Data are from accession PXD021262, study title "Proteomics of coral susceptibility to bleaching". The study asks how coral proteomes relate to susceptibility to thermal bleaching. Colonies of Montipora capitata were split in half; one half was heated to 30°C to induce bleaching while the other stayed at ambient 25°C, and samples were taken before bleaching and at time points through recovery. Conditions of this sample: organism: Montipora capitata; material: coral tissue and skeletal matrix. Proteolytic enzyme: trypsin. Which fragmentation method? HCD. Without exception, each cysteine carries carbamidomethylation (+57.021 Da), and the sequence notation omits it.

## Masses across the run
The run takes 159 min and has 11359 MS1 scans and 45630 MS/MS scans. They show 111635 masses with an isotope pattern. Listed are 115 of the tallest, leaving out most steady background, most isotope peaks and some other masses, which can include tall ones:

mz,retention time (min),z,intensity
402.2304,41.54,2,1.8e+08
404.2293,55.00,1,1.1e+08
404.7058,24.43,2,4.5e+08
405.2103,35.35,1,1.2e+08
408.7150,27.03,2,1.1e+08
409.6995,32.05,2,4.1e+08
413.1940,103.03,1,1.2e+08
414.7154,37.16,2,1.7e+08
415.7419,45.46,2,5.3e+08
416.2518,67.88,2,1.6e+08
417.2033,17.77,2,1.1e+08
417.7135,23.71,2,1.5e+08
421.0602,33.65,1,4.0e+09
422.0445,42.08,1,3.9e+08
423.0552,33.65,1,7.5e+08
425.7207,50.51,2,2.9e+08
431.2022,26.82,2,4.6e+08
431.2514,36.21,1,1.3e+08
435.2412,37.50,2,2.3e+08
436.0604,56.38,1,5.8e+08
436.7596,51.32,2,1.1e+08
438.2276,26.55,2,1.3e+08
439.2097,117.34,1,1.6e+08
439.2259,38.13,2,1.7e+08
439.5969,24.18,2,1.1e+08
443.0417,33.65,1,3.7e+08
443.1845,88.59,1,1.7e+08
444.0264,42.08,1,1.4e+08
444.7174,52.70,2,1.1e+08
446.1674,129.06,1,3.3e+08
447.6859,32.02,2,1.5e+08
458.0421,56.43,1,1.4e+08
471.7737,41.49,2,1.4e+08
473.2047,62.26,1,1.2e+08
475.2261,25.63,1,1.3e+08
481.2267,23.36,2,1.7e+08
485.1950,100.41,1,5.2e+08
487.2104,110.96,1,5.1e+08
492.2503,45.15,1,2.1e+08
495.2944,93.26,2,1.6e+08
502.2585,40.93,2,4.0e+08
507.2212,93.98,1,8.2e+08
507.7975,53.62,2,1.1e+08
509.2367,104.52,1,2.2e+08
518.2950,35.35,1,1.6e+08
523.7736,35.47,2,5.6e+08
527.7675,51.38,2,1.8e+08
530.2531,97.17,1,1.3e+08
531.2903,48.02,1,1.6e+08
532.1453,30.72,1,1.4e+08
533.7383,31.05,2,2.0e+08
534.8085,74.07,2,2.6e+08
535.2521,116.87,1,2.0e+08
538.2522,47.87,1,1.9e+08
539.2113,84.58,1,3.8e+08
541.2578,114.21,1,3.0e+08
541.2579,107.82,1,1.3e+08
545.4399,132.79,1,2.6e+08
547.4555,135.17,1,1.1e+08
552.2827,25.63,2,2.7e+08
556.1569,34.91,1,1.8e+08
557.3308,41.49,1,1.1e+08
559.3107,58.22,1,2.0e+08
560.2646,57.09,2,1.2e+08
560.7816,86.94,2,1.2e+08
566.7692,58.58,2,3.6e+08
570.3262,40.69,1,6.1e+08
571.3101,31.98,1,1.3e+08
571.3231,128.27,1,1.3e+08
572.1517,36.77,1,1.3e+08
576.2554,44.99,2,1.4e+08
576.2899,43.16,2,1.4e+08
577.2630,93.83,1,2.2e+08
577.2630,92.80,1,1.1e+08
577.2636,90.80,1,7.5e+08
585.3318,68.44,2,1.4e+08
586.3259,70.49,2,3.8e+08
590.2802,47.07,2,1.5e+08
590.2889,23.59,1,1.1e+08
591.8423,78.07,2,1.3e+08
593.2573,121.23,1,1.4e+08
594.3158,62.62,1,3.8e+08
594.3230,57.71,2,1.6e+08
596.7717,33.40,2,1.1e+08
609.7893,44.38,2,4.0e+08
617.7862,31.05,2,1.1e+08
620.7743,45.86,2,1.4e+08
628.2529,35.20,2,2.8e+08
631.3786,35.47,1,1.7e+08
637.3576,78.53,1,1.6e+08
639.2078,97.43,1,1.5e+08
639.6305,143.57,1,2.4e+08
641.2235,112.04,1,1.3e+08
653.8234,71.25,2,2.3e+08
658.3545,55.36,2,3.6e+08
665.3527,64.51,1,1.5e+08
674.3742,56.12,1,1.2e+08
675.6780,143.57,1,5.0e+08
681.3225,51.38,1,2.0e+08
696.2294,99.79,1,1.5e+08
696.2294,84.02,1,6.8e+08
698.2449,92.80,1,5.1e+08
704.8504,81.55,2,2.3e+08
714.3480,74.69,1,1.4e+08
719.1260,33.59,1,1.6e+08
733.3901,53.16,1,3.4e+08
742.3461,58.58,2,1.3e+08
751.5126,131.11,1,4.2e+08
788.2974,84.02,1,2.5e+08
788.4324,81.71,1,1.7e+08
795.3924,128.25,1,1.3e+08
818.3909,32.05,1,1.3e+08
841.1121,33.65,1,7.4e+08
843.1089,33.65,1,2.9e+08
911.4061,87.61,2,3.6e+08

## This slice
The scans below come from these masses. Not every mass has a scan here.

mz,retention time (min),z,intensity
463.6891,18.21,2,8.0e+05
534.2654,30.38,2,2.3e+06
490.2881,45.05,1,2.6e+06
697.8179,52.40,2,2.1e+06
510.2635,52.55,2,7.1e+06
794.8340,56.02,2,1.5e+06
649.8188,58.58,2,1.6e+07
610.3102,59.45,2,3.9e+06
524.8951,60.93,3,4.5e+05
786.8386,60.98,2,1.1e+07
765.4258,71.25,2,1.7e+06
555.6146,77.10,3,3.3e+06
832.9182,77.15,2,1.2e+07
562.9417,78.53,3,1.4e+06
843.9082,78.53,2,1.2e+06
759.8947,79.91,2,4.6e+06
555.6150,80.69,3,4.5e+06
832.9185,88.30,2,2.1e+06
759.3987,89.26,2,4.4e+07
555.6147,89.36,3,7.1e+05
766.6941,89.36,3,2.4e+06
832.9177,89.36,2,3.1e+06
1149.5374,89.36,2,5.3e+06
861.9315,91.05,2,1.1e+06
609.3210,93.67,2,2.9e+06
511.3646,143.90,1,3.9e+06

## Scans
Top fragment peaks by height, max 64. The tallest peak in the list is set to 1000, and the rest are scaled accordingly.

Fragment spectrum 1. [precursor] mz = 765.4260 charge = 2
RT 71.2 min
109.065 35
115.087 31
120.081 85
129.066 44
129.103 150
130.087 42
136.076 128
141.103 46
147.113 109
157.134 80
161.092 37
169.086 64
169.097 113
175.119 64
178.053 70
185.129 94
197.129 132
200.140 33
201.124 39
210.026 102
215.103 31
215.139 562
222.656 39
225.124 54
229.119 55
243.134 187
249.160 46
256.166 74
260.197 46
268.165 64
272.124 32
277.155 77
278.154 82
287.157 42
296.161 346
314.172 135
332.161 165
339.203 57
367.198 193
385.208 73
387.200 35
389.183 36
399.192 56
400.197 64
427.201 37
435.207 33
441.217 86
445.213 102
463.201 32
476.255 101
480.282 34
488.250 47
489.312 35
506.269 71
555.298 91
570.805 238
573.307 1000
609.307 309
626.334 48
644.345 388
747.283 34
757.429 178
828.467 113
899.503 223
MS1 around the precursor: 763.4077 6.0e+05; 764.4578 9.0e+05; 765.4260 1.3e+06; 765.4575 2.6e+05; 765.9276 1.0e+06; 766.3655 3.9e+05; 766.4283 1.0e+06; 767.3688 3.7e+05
Peak assignments: 147.113 is y1; 278.154 is y2; 476.255 is y4; 573.307 is y5; 644.345 is y6; 757.429 is y7; 828.467 is y8; 899.503 is y9; 129.103 is y1-H2O; 130.087 is y1-NH3; 555.298 is y5-H2O; 256.166 is internal IAA; 296.161 is internal PPT; 314.172 is internal EIA; 367.198 is internal APPT; 385.208 is internal EIAA; 427.201 is internal PPTM
Leading candidate: MQKEIAALAPPTMK with an M+1 precursor 70%; else MQ[+0.9840]KEIAALAPPTMK 20%
Deamidation and a 13C precursor both add about 1 Da.

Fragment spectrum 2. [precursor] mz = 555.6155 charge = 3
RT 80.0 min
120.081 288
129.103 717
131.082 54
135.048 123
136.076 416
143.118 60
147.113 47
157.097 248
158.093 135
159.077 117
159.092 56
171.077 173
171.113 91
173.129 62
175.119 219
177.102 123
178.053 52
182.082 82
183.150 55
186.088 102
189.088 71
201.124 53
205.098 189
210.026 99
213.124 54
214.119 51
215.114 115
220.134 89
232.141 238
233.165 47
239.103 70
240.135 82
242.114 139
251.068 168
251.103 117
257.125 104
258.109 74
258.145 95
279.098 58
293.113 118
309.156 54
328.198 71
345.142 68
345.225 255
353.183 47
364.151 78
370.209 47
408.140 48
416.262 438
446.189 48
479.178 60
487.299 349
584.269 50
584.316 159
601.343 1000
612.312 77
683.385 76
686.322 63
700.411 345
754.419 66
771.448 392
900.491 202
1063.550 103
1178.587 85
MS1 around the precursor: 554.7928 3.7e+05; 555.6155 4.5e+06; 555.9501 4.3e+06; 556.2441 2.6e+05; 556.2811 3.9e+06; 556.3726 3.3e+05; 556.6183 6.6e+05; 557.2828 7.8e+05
Peak assignments: 175.119 is y1; 232.141 is y2; 345.225 is y3; 416.262 is y4; 487.299 is y5; 601.343 is y6; 700.411 is y7; 771.448 is y8; 900.491 is y9; 1063.550 is y10; 1178.587 is y11; 157.097 is b2; 258.145 is b3; 158.093 is y1-NH3; 215.114 is y2-NH3; 328.198 is y3-NH3; 584.316 is y6-NH3; 683.385 is y7-NH3; 754.419 is y8-NH3; 240.135 is b3-H2O; 584.269 is b7-H2O; 129.103 is a2; 131.082 is internal SA-CO; 143.118 is internal AV-CO; 159.077 is internal SA; 171.077 is internal TS-H2O; 171.113 is internal AV; 173.129 is internal VT-CO; 186.088 is internal NA; 189.088 is internal TS; 201.124 is internal VT; 214.119 is internal VN; 251.103 is internal DY-CO; 257.125 is internal NAA; 258.109 is internal AAD; 279.098 is internal DY; 293.113 is internal YE; 345.142 is internal SAAD; 364.151 is internal YEA; 370.209 is internal NAAI; 408.140 is internal DYE; 479.178 is internal ADYE; 136.076 is imm Y
Leading candidate: GVTSAADYEAVNAAIGR 99%

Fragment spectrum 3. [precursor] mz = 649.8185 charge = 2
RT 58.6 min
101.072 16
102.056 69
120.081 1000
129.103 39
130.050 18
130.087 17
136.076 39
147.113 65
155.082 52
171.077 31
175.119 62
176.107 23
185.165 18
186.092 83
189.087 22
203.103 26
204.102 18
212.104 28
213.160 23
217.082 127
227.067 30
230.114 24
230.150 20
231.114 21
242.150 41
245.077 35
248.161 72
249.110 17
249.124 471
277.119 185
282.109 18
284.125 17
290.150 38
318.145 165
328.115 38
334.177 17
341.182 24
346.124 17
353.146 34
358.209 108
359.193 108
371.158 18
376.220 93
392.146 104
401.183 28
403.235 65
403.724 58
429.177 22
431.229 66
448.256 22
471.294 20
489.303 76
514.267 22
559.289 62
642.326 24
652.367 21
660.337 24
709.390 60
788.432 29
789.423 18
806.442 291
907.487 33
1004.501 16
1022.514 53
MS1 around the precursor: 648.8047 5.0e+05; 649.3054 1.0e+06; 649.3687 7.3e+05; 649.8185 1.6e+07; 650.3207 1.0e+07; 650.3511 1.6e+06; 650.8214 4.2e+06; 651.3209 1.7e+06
Peak assignments: 147.113 is y1; 248.161 is y2; 376.220 is y3; 489.303 is y4; 652.367 is y5; 709.390 is y6; 806.442 is y7; 403.724 is y7++; 907.487 is y8; 1022.514 is y9; 277.119 is b2; 392.146 is b3; 129.103 is y1-H2O; 130.087 is y1-NH3; 230.150 is y2-H2O; 358.209 is y3-H2O; 359.193 is y3-NH3; 471.294 is y4-H2O; 788.432 is y7-H2O; 789.423 is y7-NH3; 1004.501 is y9-H2O; 249.124 is a2; 155.082 is internal PG; 189.087 is internal DT-CO; 212.104 is internal QT-H2O; 217.082 is internal DT; 227.067 is internal ED-H2O; 230.114 is internal QT; 242.150 is internal IQ; 245.077 is internal ED; 318.145 is internal PGY; 328.115 is internal EDT-H2O; 334.177 is internal GYI; 346.124 is internal EDT; 371.158 is internal DTPG; 431.229 is internal PGYI; 559.289 is internal PGYIQ; 660.337 is internal PGYIQT; 101.072 is imm Q; 102.056 is imm E; 120.081 is imm F; 136.076 is imm Y
Leading candidate: FEDTPGYIQTK 99%

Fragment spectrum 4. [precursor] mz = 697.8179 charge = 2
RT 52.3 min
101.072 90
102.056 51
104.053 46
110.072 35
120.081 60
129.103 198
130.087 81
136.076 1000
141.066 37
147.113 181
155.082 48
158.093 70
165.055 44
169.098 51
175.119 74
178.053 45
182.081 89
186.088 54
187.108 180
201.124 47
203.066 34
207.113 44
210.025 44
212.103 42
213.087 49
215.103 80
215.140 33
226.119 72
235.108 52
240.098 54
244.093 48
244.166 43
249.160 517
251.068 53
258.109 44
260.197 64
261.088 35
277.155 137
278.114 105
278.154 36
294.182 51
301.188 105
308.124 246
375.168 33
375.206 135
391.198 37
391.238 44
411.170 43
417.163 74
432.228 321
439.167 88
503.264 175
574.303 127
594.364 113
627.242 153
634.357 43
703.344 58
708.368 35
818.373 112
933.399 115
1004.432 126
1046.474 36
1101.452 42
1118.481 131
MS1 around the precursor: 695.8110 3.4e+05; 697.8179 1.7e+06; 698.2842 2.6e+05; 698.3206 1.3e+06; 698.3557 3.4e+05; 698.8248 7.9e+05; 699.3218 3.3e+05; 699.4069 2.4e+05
Peak assignments: 147.113 is y1; 278.154 is y2; 375.206 is y3; 432.228 is y4; 503.264 is y5; 574.303 is y6; 703.344 is y7; 818.373 is y8; 933.399 is y9; 1004.432 is y10; 1118.481 is y11; 277.155 is b2; 391.198 is b3; 129.103 is y1-H2O; 130.087 is y1-NH3; 1101.452 is y11-NH3; 249.160 is a2; 155.082 is internal GP; 158.093 is internal NA-CO; 186.088 is internal NA; 226.119 is internal AGP; 278.114 is internal YN; 102.056 is imm E; 104.053 is imm M; 136.076 is imm Y
Leading candidate: LYNADDEAAGPMK 99%

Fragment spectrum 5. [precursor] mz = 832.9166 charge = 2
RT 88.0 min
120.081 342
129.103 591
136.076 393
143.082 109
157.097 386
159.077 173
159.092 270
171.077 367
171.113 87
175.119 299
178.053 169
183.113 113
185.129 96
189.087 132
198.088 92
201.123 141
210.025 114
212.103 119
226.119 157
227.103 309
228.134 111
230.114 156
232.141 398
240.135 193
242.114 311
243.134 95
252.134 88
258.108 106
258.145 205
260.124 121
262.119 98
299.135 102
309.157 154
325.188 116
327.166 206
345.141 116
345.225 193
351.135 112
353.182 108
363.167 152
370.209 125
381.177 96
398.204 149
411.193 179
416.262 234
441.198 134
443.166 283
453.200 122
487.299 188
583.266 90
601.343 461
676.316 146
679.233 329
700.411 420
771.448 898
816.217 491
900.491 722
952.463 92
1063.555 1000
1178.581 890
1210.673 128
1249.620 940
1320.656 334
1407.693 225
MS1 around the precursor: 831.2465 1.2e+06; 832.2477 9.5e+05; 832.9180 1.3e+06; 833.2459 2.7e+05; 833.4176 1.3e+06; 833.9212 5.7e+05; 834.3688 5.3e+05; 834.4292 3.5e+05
Same neutral mass as scan 2, at another charge, but 8 min later. The peaks in common include that scan's y4, y5, y6, y7, y8, y9, y10 and y11.
Peak assignments: 175.119 is y1; 232.141 is y2; 345.225 is y3; 416.262 is y4; 487.299 is y5; 601.343 is y6; 700.411 is y7; 771.448 is y8; 900.491 is y9; 1063.555 is y10; 1178.581 is y11; 1249.620 is y12; 1320.656 is y13; 1407.693 is y14; 157.097 is b2; 258.145 is b3; 240.135 is b3-H2O; 327.166 is b4-H2O; 398.204 is b5-H2O; 129.103 is a2; 143.082 is internal AA; 159.077 is internal SA; 171.077 is internal TS-H2O; 171.113 is internal AV; 183.113 is internal VT-H2O; 185.129 is internal AI; 189.087 is internal TS; 201.123 is internal VT; 212.103 is internal SAA-H2O; 230.114 is internal SAA; 242.114 is internal TSA-H2O; 258.108 is internal AAD; 260.124 is internal TSA; 345.141 is internal SAAD; 370.209 is internal NAAI; 136.076 is imm Y
Leading candidate: GVTSAADYEAVNAAIGR 99%

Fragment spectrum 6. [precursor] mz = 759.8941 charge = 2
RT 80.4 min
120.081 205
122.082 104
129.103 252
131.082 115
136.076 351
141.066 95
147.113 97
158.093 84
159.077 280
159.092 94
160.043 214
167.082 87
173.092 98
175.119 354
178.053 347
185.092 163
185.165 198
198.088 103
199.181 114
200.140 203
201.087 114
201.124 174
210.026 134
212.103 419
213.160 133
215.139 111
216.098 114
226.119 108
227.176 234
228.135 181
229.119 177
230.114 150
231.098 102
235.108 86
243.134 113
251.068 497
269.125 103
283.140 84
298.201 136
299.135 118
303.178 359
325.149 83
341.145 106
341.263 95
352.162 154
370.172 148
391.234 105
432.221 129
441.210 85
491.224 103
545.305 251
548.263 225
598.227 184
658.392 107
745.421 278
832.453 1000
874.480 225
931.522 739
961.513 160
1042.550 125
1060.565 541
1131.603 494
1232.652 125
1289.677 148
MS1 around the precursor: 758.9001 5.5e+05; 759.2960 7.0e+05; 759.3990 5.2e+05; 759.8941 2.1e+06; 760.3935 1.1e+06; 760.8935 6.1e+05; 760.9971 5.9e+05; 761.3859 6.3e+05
Peak assignments: 175.119 is y1; 303.178 is y2; 432.221 is y3; 545.305 is y4; 658.392 is y5; 745.421 is y6; 832.453 is y7; 931.522 is y8; 1060.565 is y9; 1131.603 is y10; 1232.652 is y11; 1289.677 is y12; 159.077 is b2; 230.114 is b3; 158.093 is y1-NH3; 1042.550 is y9-H2O; 141.066 is b2-H2O; 212.103 is b3-H2O; 269.125 is b4-H2O; 370.172 is b5-H2O; 441.210 is b6-H2O; 131.082 is a2; 173.092 is internal TA; 198.088 is internal SAG-H2O; 199.181 is internal IL-CO; 201.087 is internal AE; 201.124 is internal SI; 215.139 is internal LE-CO; 216.098 is internal SAG; 227.176 is internal IL; 229.119 is internal EV; 243.134 is internal LE
Leading candidate: ASAGTAEVSSILEQR 99%

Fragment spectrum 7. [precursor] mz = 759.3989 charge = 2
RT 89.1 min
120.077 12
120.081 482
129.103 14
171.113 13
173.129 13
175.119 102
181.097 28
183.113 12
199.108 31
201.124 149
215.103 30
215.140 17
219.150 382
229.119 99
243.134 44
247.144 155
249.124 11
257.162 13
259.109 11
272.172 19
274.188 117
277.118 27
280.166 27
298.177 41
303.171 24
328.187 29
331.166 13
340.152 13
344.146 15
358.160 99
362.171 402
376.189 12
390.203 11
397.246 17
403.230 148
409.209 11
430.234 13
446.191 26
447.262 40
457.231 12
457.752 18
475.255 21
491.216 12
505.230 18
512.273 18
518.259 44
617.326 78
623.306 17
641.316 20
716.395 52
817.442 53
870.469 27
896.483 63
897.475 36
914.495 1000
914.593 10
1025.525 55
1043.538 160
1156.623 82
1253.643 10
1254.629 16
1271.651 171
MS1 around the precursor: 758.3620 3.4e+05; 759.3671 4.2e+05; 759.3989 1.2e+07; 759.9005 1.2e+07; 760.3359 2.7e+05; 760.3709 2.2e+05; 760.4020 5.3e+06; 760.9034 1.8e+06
Peak assignments: 175.119 is y1; 274.188 is y2; 403.230 is y3; 518.259 is y4; 617.326 is y5; 716.395 is y6; 817.442 is y7; 914.495 is y8; 457.752 is y8++; 1043.538 is y9; 1156.623 is y10; 1271.651 is y11; 247.144 is b2; 362.171 is b3; 475.255 is b4; 257.162 is y2-NH3; 896.483 is y8-H2O; 897.475 is y8-NH3; 1025.525 is y9-H2O; 1253.643 is y11-H2O; 1254.629 is y11-NH3; 219.150 is a2; 447.262 is a4; 171.113 is internal PT-CO; 173.129 is internal TV-CO; 181.097 is internal PT-H2O; 183.113 is internal TV-H2O; 199.108 is internal PT; 201.124 is internal TV; 215.103 is internal VD; 215.140 is internal LE-CO; 229.119 is internal DL; 243.134 is internal LE; 280.166 is internal PTV-H2O; 298.177 is internal PTV; 328.187 is internal VDL; 340.152 is internal DLE-H2O; 344.146 is internal VDE; 358.160 is internal DLE; 397.246 is internal PTVV; 457.231 is internal VDLE; 512.273 is internal PTVVD; 641.316 is internal PTVVDE; 120.081 is imm F
Leading candidate: FVDLEPTVVDEVR 99%

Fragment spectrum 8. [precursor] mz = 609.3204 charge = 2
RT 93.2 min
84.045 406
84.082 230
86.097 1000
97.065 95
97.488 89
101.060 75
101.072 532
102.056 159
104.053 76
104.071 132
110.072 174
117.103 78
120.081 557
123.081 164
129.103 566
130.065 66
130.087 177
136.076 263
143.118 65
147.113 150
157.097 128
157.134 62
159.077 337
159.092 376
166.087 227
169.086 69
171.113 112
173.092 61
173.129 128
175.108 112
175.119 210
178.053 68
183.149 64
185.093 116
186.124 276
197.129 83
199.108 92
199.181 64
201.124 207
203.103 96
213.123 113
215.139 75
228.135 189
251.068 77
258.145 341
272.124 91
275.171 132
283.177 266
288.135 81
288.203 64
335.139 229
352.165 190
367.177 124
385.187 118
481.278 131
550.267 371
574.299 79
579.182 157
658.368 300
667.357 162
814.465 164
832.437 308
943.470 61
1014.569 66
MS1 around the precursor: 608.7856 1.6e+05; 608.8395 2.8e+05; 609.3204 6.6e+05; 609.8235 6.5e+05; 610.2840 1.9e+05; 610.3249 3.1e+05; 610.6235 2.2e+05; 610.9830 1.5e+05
Peak assignments: 166.087 is y1; 352.165 is y2; 550.267 is y4; 832.437 is y7; 159.077 is b2; 258.145 is b3; 943.470 is y8-NH3; 283.177 is internal PGK; 367.177 is internal PTW-H2O; 385.187 is internal PTW; 481.278 is internal PGKPT; 667.357 is internal PGKPTW; 84.045 is imm Q-NH3; 84.082 is imm K-NH3; 101.072 is imm Q; 120.081 is imm F; 159.092 is imm W
Leading candidate: TGVQPGKPTWF 99%

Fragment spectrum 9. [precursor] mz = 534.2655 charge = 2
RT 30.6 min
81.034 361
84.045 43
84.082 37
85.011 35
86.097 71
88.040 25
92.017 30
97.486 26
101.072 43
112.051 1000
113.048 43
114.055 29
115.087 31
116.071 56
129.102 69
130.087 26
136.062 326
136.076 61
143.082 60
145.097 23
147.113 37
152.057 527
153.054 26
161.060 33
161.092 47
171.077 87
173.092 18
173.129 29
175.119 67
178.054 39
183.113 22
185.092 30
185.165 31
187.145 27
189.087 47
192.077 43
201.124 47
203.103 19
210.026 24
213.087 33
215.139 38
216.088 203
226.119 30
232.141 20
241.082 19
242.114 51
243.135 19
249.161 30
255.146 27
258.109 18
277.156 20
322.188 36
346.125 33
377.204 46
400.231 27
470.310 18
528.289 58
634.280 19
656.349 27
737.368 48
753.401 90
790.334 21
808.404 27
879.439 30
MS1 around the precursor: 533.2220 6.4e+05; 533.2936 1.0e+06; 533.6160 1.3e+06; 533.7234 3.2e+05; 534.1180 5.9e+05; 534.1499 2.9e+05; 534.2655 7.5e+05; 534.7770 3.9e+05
Peak assignments: 147.113 is y1; 737.368 is y7; 808.404 is y8; 879.439 is y9; 189.087 is b2; 129.102 is y1-H2O; 130.087 is y1-NH3; 171.077 is b2-H2O; 242.114 is b3-H2O; 161.092 is a2; 84.045 is imm E-H2O; 84.082 is imm K-NH3; 86.097 is imm L/I
Leading candidate: STAASSSSLEK 75%; else something unlisted 25%

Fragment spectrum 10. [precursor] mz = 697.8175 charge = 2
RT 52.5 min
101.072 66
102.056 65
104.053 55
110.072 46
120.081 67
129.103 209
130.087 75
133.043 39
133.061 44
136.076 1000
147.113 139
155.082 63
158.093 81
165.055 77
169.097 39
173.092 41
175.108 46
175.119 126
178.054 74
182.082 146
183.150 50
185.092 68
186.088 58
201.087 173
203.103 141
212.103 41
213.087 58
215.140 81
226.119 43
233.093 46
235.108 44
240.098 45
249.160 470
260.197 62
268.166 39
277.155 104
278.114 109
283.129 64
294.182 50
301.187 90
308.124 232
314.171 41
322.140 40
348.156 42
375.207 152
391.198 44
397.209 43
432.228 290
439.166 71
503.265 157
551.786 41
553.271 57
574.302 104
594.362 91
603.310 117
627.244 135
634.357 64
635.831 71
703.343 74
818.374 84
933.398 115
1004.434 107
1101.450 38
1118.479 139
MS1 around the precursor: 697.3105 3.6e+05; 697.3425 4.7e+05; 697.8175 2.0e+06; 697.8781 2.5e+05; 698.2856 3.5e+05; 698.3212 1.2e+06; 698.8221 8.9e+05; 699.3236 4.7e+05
Same precursor as scan 4 and at about the same time. The peaks in common include scan 4's y4, y5, y6, y7, y8, y9, y10 and y11.
Peak assignments: 147.113 is y1; 375.207 is y3; 432.228 is y4; 503.265 is y5; 574.302 is y6; 703.343 is y7; 818.374 is y8; 933.398 is y9; 1004.434 is y10; 1118.479 is y11; 277.155 is b2; 391.198 is b3; 129.103 is y1-H2O; 130.087 is y1-NH3; 1101.450 is y11-NH3; 249.160 is a2; 155.082 is internal GP; 158.093 is internal NA-CO; 173.092 is internal EA-CO; 186.088 is internal NA; 201.087 is internal EA; 226.119 is internal AGP; 278.114 is internal YN; 102.056 is imm E; 104.053 is imm M; 136.076 is imm Y
Leading candidate: LYNADDEAAGPMK 99%

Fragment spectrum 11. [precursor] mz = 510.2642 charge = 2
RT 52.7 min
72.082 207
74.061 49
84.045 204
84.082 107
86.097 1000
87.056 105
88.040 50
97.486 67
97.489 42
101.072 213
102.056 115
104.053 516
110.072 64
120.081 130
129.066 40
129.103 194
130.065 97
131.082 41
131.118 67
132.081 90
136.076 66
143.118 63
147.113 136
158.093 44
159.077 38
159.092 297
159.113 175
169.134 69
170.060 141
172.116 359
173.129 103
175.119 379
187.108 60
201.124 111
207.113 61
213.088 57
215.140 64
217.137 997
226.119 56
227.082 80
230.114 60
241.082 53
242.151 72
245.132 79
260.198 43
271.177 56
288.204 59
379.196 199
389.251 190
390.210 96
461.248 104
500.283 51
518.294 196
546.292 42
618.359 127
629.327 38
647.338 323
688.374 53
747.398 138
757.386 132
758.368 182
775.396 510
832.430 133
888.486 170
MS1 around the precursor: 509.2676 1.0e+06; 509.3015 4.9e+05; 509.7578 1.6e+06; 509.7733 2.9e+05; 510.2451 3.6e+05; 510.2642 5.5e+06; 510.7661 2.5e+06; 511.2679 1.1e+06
Peak assignments: 175.119 is y1; 288.204 is y2; 389.251 is y3; 518.294 is y4; 647.338 is y5; 775.396 is y6; 888.486 is y7; 245.132 is b2; 158.093 is y1-NH3; 271.177 is y2-NH3; 500.283 is y4-H2O; 629.327 is y5-H2O; 757.386 is y6-H2O; 758.368 is y6-NH3; 379.196 is y6-H2O++; 217.137 is a2; 215.140 is internal TI; 242.151 is internal LQ; 74.061 is imm T; 84.045 is imm E-H2O; 86.097 is imm L/I; 101.072 is imm Q; 102.056 is imm E; 104.053 is imm M
Leading candidate: MLQEETIR 99%

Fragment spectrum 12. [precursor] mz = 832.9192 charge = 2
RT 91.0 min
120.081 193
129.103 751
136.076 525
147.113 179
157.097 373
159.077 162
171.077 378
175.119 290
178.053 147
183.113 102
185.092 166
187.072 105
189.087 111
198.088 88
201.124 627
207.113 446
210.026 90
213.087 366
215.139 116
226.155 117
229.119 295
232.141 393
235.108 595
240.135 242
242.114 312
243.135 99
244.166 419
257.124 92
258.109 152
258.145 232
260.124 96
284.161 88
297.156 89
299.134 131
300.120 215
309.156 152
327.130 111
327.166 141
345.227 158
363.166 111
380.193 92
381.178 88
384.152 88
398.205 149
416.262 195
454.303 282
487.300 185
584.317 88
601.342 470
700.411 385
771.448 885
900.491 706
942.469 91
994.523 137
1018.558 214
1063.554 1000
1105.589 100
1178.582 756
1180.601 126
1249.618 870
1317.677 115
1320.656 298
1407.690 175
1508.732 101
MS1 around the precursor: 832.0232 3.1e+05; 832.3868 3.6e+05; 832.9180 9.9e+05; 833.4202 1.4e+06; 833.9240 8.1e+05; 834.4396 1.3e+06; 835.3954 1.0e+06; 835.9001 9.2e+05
Same neutral mass as scan 2, at another charge, but 11 min later. Shared peaks include that scan's y4, y5, y6, y7, y8, y9, y10 and y11.
Peak assignments: 175.119 is y1; 232.141 is y2; 345.227 is y3; 416.262 is y4; 487.300 is y5; 601.342 is y6; 700.411 is y7; 771.448 is y8; 900.491 is y9; 1063.554 is y10; 1178.582 is y11; 1249.618 is y12; 1320.656 is y13; 1407.690 is y14; 1508.732 is y15; 157.097 is b2; 258.145 is b3; 584.317 is y6-NH3; 240.135 is b3-H2O; 327.166 is b4-H2O; 398.205 is b5-H2O; 129.103 is a2; 159.077 is internal SA; 171.077 is internal TS-H2O; 183.113 is internal VT-H2O; 187.072 is internal AD; 189.087 is internal TS; 201.124 is internal VT; 242.114 is internal TSA-H2O; 257.124 is internal NAA; 258.109 is internal AAD; 260.124 is internal TSA; 136.076 is imm Y
Leading candidate: GVTSAADYEAVNAAIGR 99%

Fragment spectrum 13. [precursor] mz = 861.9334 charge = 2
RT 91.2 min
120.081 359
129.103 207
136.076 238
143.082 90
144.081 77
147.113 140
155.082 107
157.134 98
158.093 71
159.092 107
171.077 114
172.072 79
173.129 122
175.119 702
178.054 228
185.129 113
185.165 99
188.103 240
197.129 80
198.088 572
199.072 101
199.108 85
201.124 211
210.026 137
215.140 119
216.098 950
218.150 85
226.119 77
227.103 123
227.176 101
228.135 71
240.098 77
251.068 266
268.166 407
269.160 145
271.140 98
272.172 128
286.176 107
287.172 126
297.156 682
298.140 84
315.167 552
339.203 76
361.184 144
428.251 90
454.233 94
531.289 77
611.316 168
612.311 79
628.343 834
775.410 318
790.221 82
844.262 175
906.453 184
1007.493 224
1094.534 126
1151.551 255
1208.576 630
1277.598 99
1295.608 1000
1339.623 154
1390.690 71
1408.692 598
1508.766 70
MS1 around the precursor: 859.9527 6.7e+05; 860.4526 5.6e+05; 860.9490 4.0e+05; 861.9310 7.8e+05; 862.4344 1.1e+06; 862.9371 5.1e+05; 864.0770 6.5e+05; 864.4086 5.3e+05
Peak assignments: 175.119 is y1; 361.184 is y3; 531.289 is y5; 628.343 is y6; 775.410 is y7; 906.453 is y8; 1007.493 is y9; 1094.534 is y10; 1151.551 is y11; 1208.576 is y12; 1295.608 is y13; 1408.692 is y14; 216.098 is b2; 315.167 is b3; 428.251 is b4; 158.093 is y1-NH3; 1277.598 is y13-H2O; 1390.690 is y14-H2O; 198.088 is b2-H2O; 199.072 is b2-NH3; 297.156 is b3-H2O; 298.140 is b3-NH3; 611.316 is b7-H2O; 188.103 is a2; 287.172 is a3; 155.082 is internal PG; 157.134 is internal IA-CO; 173.129 is internal TV-CO; 185.129 is internal IA; 201.124 is internal TV; 268.166 is internal PGI; 339.203 is internal PGIA; 454.233 is internal PGIAD; 120.081 is imm F
Leading candidate: NTVLSGGSTMFPGIADR 99%

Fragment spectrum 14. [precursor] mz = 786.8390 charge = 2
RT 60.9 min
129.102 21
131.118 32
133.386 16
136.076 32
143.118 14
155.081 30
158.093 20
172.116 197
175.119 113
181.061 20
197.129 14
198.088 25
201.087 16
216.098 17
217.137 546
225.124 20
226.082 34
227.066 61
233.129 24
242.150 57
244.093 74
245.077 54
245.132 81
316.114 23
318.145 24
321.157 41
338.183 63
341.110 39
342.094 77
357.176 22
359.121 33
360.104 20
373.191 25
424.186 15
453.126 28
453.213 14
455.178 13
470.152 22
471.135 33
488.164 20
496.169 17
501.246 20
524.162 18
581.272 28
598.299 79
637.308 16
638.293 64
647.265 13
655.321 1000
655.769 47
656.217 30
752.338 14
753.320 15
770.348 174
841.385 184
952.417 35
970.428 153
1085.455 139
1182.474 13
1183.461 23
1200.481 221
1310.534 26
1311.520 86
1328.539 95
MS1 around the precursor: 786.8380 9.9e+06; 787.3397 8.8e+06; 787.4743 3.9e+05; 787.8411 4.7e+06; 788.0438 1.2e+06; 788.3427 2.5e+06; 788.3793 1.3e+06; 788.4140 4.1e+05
Peak assignments: 175.119 is y1; 338.183 is y2; 501.246 is y3; 598.299 is y4; 655.321 is y5; 770.348 is y6; 841.385 is y7; 970.428 is y8; 1085.455 is y9; 1200.481 is y10; 1328.539 is y11; 245.132 is b2; 373.191 is b3; 158.093 is y1-NH3; 321.157 is y2-NH3; 581.272 is y4-NH3; 638.293 is y5-NH3; 752.338 is y6-H2O; 753.320 is y6-NH3; 952.417 is y8-H2O; 1182.474 is y10-H2O; 1183.461 is y10-NH3; 1310.534 is y11-H2O; 1311.520 is y11-NH3; 655.769 is y11-H2O++; 217.137 is a2; 155.081 is internal GP; 201.087 is internal EA; 216.098 is internal QD-CO; 227.066 is internal DE-H2O; 242.150 is internal LQ; 244.093 is internal QD; 245.077 is internal DE; 316.114 is internal DEA; 318.145 is internal GPY; 342.094 is internal DDE-H2O; 357.176 is internal LQD; 359.121 is internal QDD; 360.104 is internal DDE; 424.186 is internal PYY; 488.164 is internal QDDE; 136.076 is imm Y
Leading candidate: MLQDDEADGPYYR 99%

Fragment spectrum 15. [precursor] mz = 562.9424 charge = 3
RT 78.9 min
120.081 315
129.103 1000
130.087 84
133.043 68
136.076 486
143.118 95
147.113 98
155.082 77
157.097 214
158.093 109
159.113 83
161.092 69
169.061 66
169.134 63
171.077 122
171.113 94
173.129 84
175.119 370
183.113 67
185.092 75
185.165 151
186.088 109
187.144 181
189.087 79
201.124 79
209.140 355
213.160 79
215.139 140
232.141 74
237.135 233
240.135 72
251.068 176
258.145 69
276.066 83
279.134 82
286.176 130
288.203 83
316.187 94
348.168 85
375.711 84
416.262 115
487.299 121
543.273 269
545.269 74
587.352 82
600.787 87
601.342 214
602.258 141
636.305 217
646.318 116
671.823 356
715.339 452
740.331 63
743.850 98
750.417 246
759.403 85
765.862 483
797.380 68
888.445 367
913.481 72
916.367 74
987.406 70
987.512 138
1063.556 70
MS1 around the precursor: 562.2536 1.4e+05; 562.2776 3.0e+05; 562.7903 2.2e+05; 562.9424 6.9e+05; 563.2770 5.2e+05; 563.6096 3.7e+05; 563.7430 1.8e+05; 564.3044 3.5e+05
Against scan 2, the neutral mass is about 21.98 Da heavier. The peaks in common include scan 2's b2, b3, y1, y2, y4, y5, y6 and y10.
Peak assignments: 175.119 is y1; 232.141 is y2; 416.262 is y4; 487.299 is y5; 601.342 is y6; 1063.556 is y10; 600.787 is y11++; 636.305 is y12++; 671.823 is y13++; 715.339 is y14++; 765.862 is y15++; 157.097 is b2; 258.145 is b3; 916.367 is b9; 987.406 is b10; 158.093 is y1-NH3; 240.135 is b3-H2O; 129.103 is a2; 143.118 is internal AV-CO; 161.092 is internal TS-CO; 171.077 is internal TS-H2O; 171.113 is internal AV; 173.129 is internal VT-CO; 183.113 is internal VT-H2O; 186.088 is internal NA; 189.087 is internal TS; 201.124 is internal VT; 136.076 is imm Y
Leading candidate: GVTSAADYEAVNAAIGR with a sodium ion in place of a proton (+21.982 Da) (unlocalised) 90%

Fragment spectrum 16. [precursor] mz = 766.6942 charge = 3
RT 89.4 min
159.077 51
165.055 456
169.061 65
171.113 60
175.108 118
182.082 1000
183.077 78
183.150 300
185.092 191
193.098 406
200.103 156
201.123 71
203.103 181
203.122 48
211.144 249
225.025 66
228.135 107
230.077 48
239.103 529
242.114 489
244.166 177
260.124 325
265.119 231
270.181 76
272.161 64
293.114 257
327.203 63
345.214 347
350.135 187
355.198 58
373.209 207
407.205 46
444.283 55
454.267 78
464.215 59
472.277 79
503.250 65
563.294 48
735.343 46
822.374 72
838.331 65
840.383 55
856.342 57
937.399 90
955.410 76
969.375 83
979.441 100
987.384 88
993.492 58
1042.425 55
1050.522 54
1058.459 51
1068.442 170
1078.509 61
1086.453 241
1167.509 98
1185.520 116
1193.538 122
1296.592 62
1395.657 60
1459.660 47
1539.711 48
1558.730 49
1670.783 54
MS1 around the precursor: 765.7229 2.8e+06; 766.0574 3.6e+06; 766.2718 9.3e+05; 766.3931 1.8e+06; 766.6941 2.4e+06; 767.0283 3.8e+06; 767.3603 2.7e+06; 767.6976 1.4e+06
Peak assignments: 182.082 is y1; 239.103 is y2; 203.103 is b2; 260.124 is b3; 373.209 is b4; 472.277 is b5; 350.135 is y3-H2O; 185.092 is b2-H2O; 242.114 is b3-H2O; 355.198 is b4-H2O; 454.267 is b5-H2O; 1539.711 is b16-H2O; 175.108 is a2; 345.214 is a4; 444.283 is a5; 230.077 is internal GDG; 270.181 is internal GIV; 272.161 is internal TGI; 503.250 is internal PIYE
Leading candidate: TTGIVMDSGDGVSHTVPIYEGY 90%

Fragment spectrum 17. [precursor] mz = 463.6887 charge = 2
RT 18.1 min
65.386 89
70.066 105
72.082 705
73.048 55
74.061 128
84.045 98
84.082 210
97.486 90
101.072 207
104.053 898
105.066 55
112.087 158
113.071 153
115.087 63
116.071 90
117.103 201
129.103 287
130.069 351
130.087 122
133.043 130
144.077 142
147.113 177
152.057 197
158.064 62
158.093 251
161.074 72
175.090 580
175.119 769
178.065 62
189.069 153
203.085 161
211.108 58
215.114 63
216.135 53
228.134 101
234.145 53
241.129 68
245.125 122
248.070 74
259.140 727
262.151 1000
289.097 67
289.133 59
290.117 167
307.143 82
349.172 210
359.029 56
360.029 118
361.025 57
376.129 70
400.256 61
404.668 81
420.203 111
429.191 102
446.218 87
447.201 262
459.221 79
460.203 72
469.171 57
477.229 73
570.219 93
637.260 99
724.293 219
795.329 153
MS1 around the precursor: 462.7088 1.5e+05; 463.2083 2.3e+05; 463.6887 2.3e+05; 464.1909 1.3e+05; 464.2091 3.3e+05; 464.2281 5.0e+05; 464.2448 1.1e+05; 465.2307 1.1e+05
Peak assignments: 147.113 is y1; 349.172 is y3; 477.229 is y4; 637.260 is y5; 724.293 is y6; 795.329 is y7; 203.085 is b2; 290.117 is b3; 129.103 is y1-H2O; 130.087 is y1-NH3; 459.221 is y4-H2O; 460.203 is y4-NH3; 175.090 is a2; 376.129 is internal SCQ; 84.045 is imm Q-NH3; 84.082 is imm K-NH3; 101.072 is imm Q; 104.053 is imm M; 133.043 is imm C(cam)
Leading candidate: MASCQSDK 98%

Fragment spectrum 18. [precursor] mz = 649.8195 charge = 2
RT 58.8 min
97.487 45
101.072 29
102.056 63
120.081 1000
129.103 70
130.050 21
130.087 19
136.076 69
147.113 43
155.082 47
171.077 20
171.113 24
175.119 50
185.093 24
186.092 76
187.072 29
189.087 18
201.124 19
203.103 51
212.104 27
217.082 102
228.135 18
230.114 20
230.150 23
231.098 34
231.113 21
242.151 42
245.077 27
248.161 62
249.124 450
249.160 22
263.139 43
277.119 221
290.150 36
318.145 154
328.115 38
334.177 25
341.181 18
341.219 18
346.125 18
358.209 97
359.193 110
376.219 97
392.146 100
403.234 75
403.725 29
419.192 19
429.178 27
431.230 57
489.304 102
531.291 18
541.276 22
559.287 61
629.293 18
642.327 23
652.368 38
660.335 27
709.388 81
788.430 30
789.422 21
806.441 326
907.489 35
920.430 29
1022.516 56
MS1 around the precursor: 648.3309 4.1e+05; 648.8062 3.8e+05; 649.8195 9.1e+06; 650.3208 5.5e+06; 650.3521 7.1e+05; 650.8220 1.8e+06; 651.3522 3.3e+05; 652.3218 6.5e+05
The same precursor as scan 3 and at about the same time. The peaks in common include scan 3's y3, y4, y5, y6, y7, y7++, y8 and y9.
Peak assignments: 147.113 is y1; 248.161 is y2; 376.219 is y3; 489.304 is y4; 652.368 is y5; 709.388 is y6; 806.441 is y7; 403.725 is y7++; 907.489 is y8; 1022.516 is y9; 277.119 is b2; 392.146 is b3; 129.103 is y1-H2O; 130.087 is y1-NH3; 230.150 is y2-H2O; 358.209 is y3-H2O; 359.193 is y3-NH3; 788.430 is y7-H2O; 789.422 is y7-NH3; 249.124 is a2; 155.082 is internal PG; 189.087 is internal DT-CO; 212.104 is internal QT-H2O; 217.082 is internal DT; 230.114 is internal QT; 242.151 is internal IQ; 245.077 is internal ED; 318.145 is internal PGY; 328.115 is internal EDT-H2O; 334.177 is internal GYI; 346.125 is internal EDT; 419.192 is internal TPGY; 431.230 is internal PGYI; 559.287 is internal PGYIQ; 660.335 is internal PGYIQT; 101.072 is imm Q; 102.056 is imm E; 120.081 is imm F; 136.076 is imm Y
Leading candidate: FEDTPGYIQTK 99%

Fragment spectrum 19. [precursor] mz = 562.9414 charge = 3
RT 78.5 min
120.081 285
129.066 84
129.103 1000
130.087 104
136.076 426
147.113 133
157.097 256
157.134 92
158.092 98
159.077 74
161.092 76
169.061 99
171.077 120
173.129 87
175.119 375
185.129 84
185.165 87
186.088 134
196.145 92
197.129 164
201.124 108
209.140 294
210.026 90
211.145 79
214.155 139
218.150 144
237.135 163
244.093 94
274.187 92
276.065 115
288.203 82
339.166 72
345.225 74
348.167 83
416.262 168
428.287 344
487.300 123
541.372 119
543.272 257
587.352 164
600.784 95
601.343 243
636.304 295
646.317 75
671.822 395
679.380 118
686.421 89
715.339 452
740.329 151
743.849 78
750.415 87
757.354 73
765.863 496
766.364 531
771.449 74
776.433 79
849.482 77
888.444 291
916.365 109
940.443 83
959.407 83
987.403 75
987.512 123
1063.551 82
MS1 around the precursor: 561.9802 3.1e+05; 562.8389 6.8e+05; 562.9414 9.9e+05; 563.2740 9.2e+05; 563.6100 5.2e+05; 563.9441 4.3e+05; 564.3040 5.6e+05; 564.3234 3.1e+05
The same precursor as scan 15 and at about the same time. A modification may sit on another residue here, which would move the fragments between the two sites. Shared peaks include that scan's y4, y5, y6, y11++, y12++, y13++, y14++ and y15++.
Peak assignments: 175.119 is y1; 345.225 is y3; 416.262 is y4; 487.300 is y5; 601.343 is y6; 771.449 is y8; 543.272 is y10++; 600.784 is y11++; 636.304 is y12++; 671.822 is y13++; 715.339 is y14++; 765.863 is y15++; 157.097 is b2; 916.365 is b9; 987.403 is b10; 158.092 is y1-NH3; 757.354 is y15-NH3++; 129.103 is a2; 959.407 is a10; 157.134 is internal AI-CO; 159.077 is internal SA; 173.129 is internal VT-CO; 185.129 is internal AI; 186.088 is internal NA; 201.124 is internal VT; 136.076 is imm Y; 766.364 is y15++ 13C
Leading candidate: GVTSAADYEAVNAAIGR with a sodium ion in place of a proton (+21.982 Da); the site is not settled 90%

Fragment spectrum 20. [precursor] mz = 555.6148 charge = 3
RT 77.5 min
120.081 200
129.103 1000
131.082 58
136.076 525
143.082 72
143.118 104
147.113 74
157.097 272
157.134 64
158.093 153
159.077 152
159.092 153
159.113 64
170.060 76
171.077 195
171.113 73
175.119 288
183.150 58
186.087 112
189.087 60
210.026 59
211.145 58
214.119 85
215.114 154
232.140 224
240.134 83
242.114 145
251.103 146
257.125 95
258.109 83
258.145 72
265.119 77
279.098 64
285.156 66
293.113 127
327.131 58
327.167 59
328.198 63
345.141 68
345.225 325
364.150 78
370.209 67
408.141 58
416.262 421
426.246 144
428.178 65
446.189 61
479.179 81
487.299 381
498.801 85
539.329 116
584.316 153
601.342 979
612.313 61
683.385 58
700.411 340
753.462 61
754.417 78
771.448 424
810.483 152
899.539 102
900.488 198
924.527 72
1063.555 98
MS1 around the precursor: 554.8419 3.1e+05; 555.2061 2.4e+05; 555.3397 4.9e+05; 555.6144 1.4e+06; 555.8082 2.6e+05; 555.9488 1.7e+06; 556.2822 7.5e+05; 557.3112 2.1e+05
The same neutral mass as scan 12, in a different charge state, but 13 min earlier. Recurring here: scan 12's y3, y4, y5, y6, y7, y8, y9 and y10.
Peak assignments: 175.119 is y1; 232.140 is y2; 345.225 is y3; 416.262 is y4; 487.299 is y5; 601.342 is y6; 700.411 is y7; 771.448 is y8; 900.488 is y9; 1063.555 is y10; 157.097 is b2; 258.145 is b3; 158.093 is y1-NH3; 215.114 is y2-NH3; 328.198 is y3-NH3; 584.316 is y6-NH3; 683.385 is y7-NH3; 754.417 is y8-NH3; 240.134 is b3-H2O; 327.167 is b4-H2O; 129.103 is a2; 131.082 is internal SA-CO; 143.082 is internal AA; 143.118 is internal AV-CO; 159.077 is internal SA; 171.077 is internal TS-H2O; 171.113 is internal AV; 186.087 is internal NA; 189.087 is internal TS; 214.119 is internal VN; 251.103 is internal DY-CO; 257.125 is internal NAA; 258.109 is internal AAD; 265.119 is internal YE-CO; 279.098 is internal DY; 285.156 is internal AVN; 293.113 is internal YE; 345.141 is internal SAAD; 364.150 is internal YEA; 370.209 is internal NAAI; 408.141 is internal DYE; 479.179 is internal ADYE; 136.076 is imm Y
Leading candidate: GVTSAADYEAVNAAIGR 99%

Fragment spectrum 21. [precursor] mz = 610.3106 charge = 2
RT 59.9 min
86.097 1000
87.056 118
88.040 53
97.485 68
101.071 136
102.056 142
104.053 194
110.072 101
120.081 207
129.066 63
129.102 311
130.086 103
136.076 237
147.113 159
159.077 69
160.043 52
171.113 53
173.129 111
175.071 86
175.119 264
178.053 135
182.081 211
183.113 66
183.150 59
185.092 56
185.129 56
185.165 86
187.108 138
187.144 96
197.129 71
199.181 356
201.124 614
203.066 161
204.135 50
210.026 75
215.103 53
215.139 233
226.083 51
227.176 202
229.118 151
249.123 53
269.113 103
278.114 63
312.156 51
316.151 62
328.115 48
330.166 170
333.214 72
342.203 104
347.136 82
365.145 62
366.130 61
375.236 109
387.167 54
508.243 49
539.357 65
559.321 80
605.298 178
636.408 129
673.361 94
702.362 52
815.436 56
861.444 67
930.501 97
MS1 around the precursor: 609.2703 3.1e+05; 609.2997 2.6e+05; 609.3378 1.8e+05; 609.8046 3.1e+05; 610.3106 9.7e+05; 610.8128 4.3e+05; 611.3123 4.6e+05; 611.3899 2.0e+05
Peak assignments: 175.119 is y1; 375.236 is y3; 559.321 is y5; 673.361 is y6; 930.501 is y9; 159.077 is b2; 347.136 is b4; 86.097 is imm L/I; 87.056 is imm N; 104.053 is imm M
Leading candidate: SAMGTVNPSSLR 99%

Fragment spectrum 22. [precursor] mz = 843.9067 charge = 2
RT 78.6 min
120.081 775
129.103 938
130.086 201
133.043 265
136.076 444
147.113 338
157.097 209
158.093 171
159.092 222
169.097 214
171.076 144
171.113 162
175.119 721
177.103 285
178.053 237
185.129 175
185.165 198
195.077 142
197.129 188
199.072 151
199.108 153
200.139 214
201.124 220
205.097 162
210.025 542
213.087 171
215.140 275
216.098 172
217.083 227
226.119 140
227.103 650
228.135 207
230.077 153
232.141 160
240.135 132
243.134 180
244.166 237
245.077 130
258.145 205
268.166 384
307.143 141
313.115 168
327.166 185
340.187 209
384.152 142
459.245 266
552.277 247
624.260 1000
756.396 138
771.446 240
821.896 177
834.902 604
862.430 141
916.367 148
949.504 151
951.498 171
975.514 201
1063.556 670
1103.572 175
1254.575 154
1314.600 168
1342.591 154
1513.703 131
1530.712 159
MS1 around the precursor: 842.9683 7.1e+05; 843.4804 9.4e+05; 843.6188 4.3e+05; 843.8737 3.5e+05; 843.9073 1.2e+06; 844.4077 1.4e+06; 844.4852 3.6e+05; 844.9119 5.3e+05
Peak assignments: 175.119 is y1; 232.141 is y2; 771.446 is y8; 1063.556 is y10; 1530.712 is y15; 157.097 is b2; 258.145 is b3; 624.260 is b7; 916.367 is b9; 1342.591 is b14; 158.093 is y1-NH3; 1254.575 is y12-NH3; 1513.703 is y15-NH3; 240.135 is b3-H2O; 327.166 is b4-H2O; 129.103 is a2; 1314.600 is a14; 834.902 is p-H2O++; 136.076 is imm Y
Leading candidate: GVTSAADYEAVNAAIGR and a sodium ion in place of a proton (+21.982 Da), position not fixed by the fragments 40%; else something unlisted 60%

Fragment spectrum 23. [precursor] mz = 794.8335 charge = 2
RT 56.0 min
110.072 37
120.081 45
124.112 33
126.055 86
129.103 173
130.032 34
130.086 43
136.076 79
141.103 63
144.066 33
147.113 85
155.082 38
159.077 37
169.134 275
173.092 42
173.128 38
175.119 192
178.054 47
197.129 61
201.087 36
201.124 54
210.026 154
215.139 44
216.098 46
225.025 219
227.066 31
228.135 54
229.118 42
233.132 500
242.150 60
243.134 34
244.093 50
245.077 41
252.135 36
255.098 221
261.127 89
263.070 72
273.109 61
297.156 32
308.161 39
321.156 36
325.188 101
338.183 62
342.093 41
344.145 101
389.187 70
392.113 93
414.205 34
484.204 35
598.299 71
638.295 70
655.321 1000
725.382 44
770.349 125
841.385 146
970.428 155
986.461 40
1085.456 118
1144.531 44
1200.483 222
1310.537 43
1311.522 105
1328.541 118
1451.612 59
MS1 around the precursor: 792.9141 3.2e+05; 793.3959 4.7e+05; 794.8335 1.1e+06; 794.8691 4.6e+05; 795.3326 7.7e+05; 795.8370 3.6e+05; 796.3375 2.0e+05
Relative to scan 14, the neutral mass is about 15.99 Da heavier. Recurring here: scan 14's y4, y5, y6, y7, y8, y9, y10 and y11. Shifted by that mass: scan 14's b2 to 261.127, b3 to 389.187.
Peak assignments: 175.119 is y1; 338.183 is y2; 598.299 is y4; 655.321 is y5; 770.349 is y6; 841.385 is y7; 970.428 is y8; 1085.456 is y9; 1200.483 is y10; 1328.541 is y11; 261.127 is b2; 389.187 is b3; 321.156 is y2-NH3; 638.295 is y5-NH3; 1310.537 is y11-H2O; 1311.522 is y11-NH3; 197.129 is b2-CH4SO; 325.188 is b3-CH4SO; 233.132 is a2; 155.082 is internal GP; 173.092 is internal EA-CO; 201.087 is internal EA; 216.098 is internal QD-CO; 227.066 is internal DE-H2O; 242.150 is internal LQ; 244.093 is internal QD; 245.077 is internal DE; 136.076 is imm Y
Leading candidate: M[+15.9949]LQDDEADGPYYR 99%

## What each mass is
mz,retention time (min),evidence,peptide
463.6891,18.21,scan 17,MASCQSDK
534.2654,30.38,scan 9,STAASSSSLEK (uncertain)
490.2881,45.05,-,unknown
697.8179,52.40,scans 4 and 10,LYNADDEAAGPMK
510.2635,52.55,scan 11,MLQEETIR
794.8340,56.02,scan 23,M[+15.9949]LQDDEADGPYYR
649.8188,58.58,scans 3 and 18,FEDTPGYIQTK
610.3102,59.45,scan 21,SAMGTVNPSSLR
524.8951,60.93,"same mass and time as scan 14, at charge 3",MLQDDEADGPYYR
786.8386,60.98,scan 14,MLQDDEADGPYYR
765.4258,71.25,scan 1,MQKEIAALAPPTMK with an M+1 precursor (uncertain)
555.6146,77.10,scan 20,GVTSAADYEAVNAAIGR
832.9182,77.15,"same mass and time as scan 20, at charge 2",GVTSAADYEAVNAAIGR
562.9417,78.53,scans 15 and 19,"GVTSAADYEAVNAAIGR, carrying a sodium ion in place of a proton (+21.982 Da) at an undetermined site"
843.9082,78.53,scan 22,"GVTSAADYEAVNAAIGR, carrying a sodium ion in place of a proton (+21.982 Da) at an undetermined site (only a guess)"
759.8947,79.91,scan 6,ASAGTAEVSSILEQR
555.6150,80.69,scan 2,GVTSAADYEAVNAAIGR
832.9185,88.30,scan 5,GVTSAADYEAVNAAIGR
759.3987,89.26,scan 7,FVDLEPTVVDEVR
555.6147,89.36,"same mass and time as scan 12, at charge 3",GVTSAADYEAVNAAIGR
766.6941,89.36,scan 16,TTGIVMDSGDGVSHTVPIYEGY
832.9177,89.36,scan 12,GVTSAADYEAVNAAIGR
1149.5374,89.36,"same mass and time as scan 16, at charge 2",TTGIVMDSGDGVSHTVPIYEGY
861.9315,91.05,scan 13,NTVLSGGSTMFPGIADR
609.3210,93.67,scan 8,TGVQPGKPTWF
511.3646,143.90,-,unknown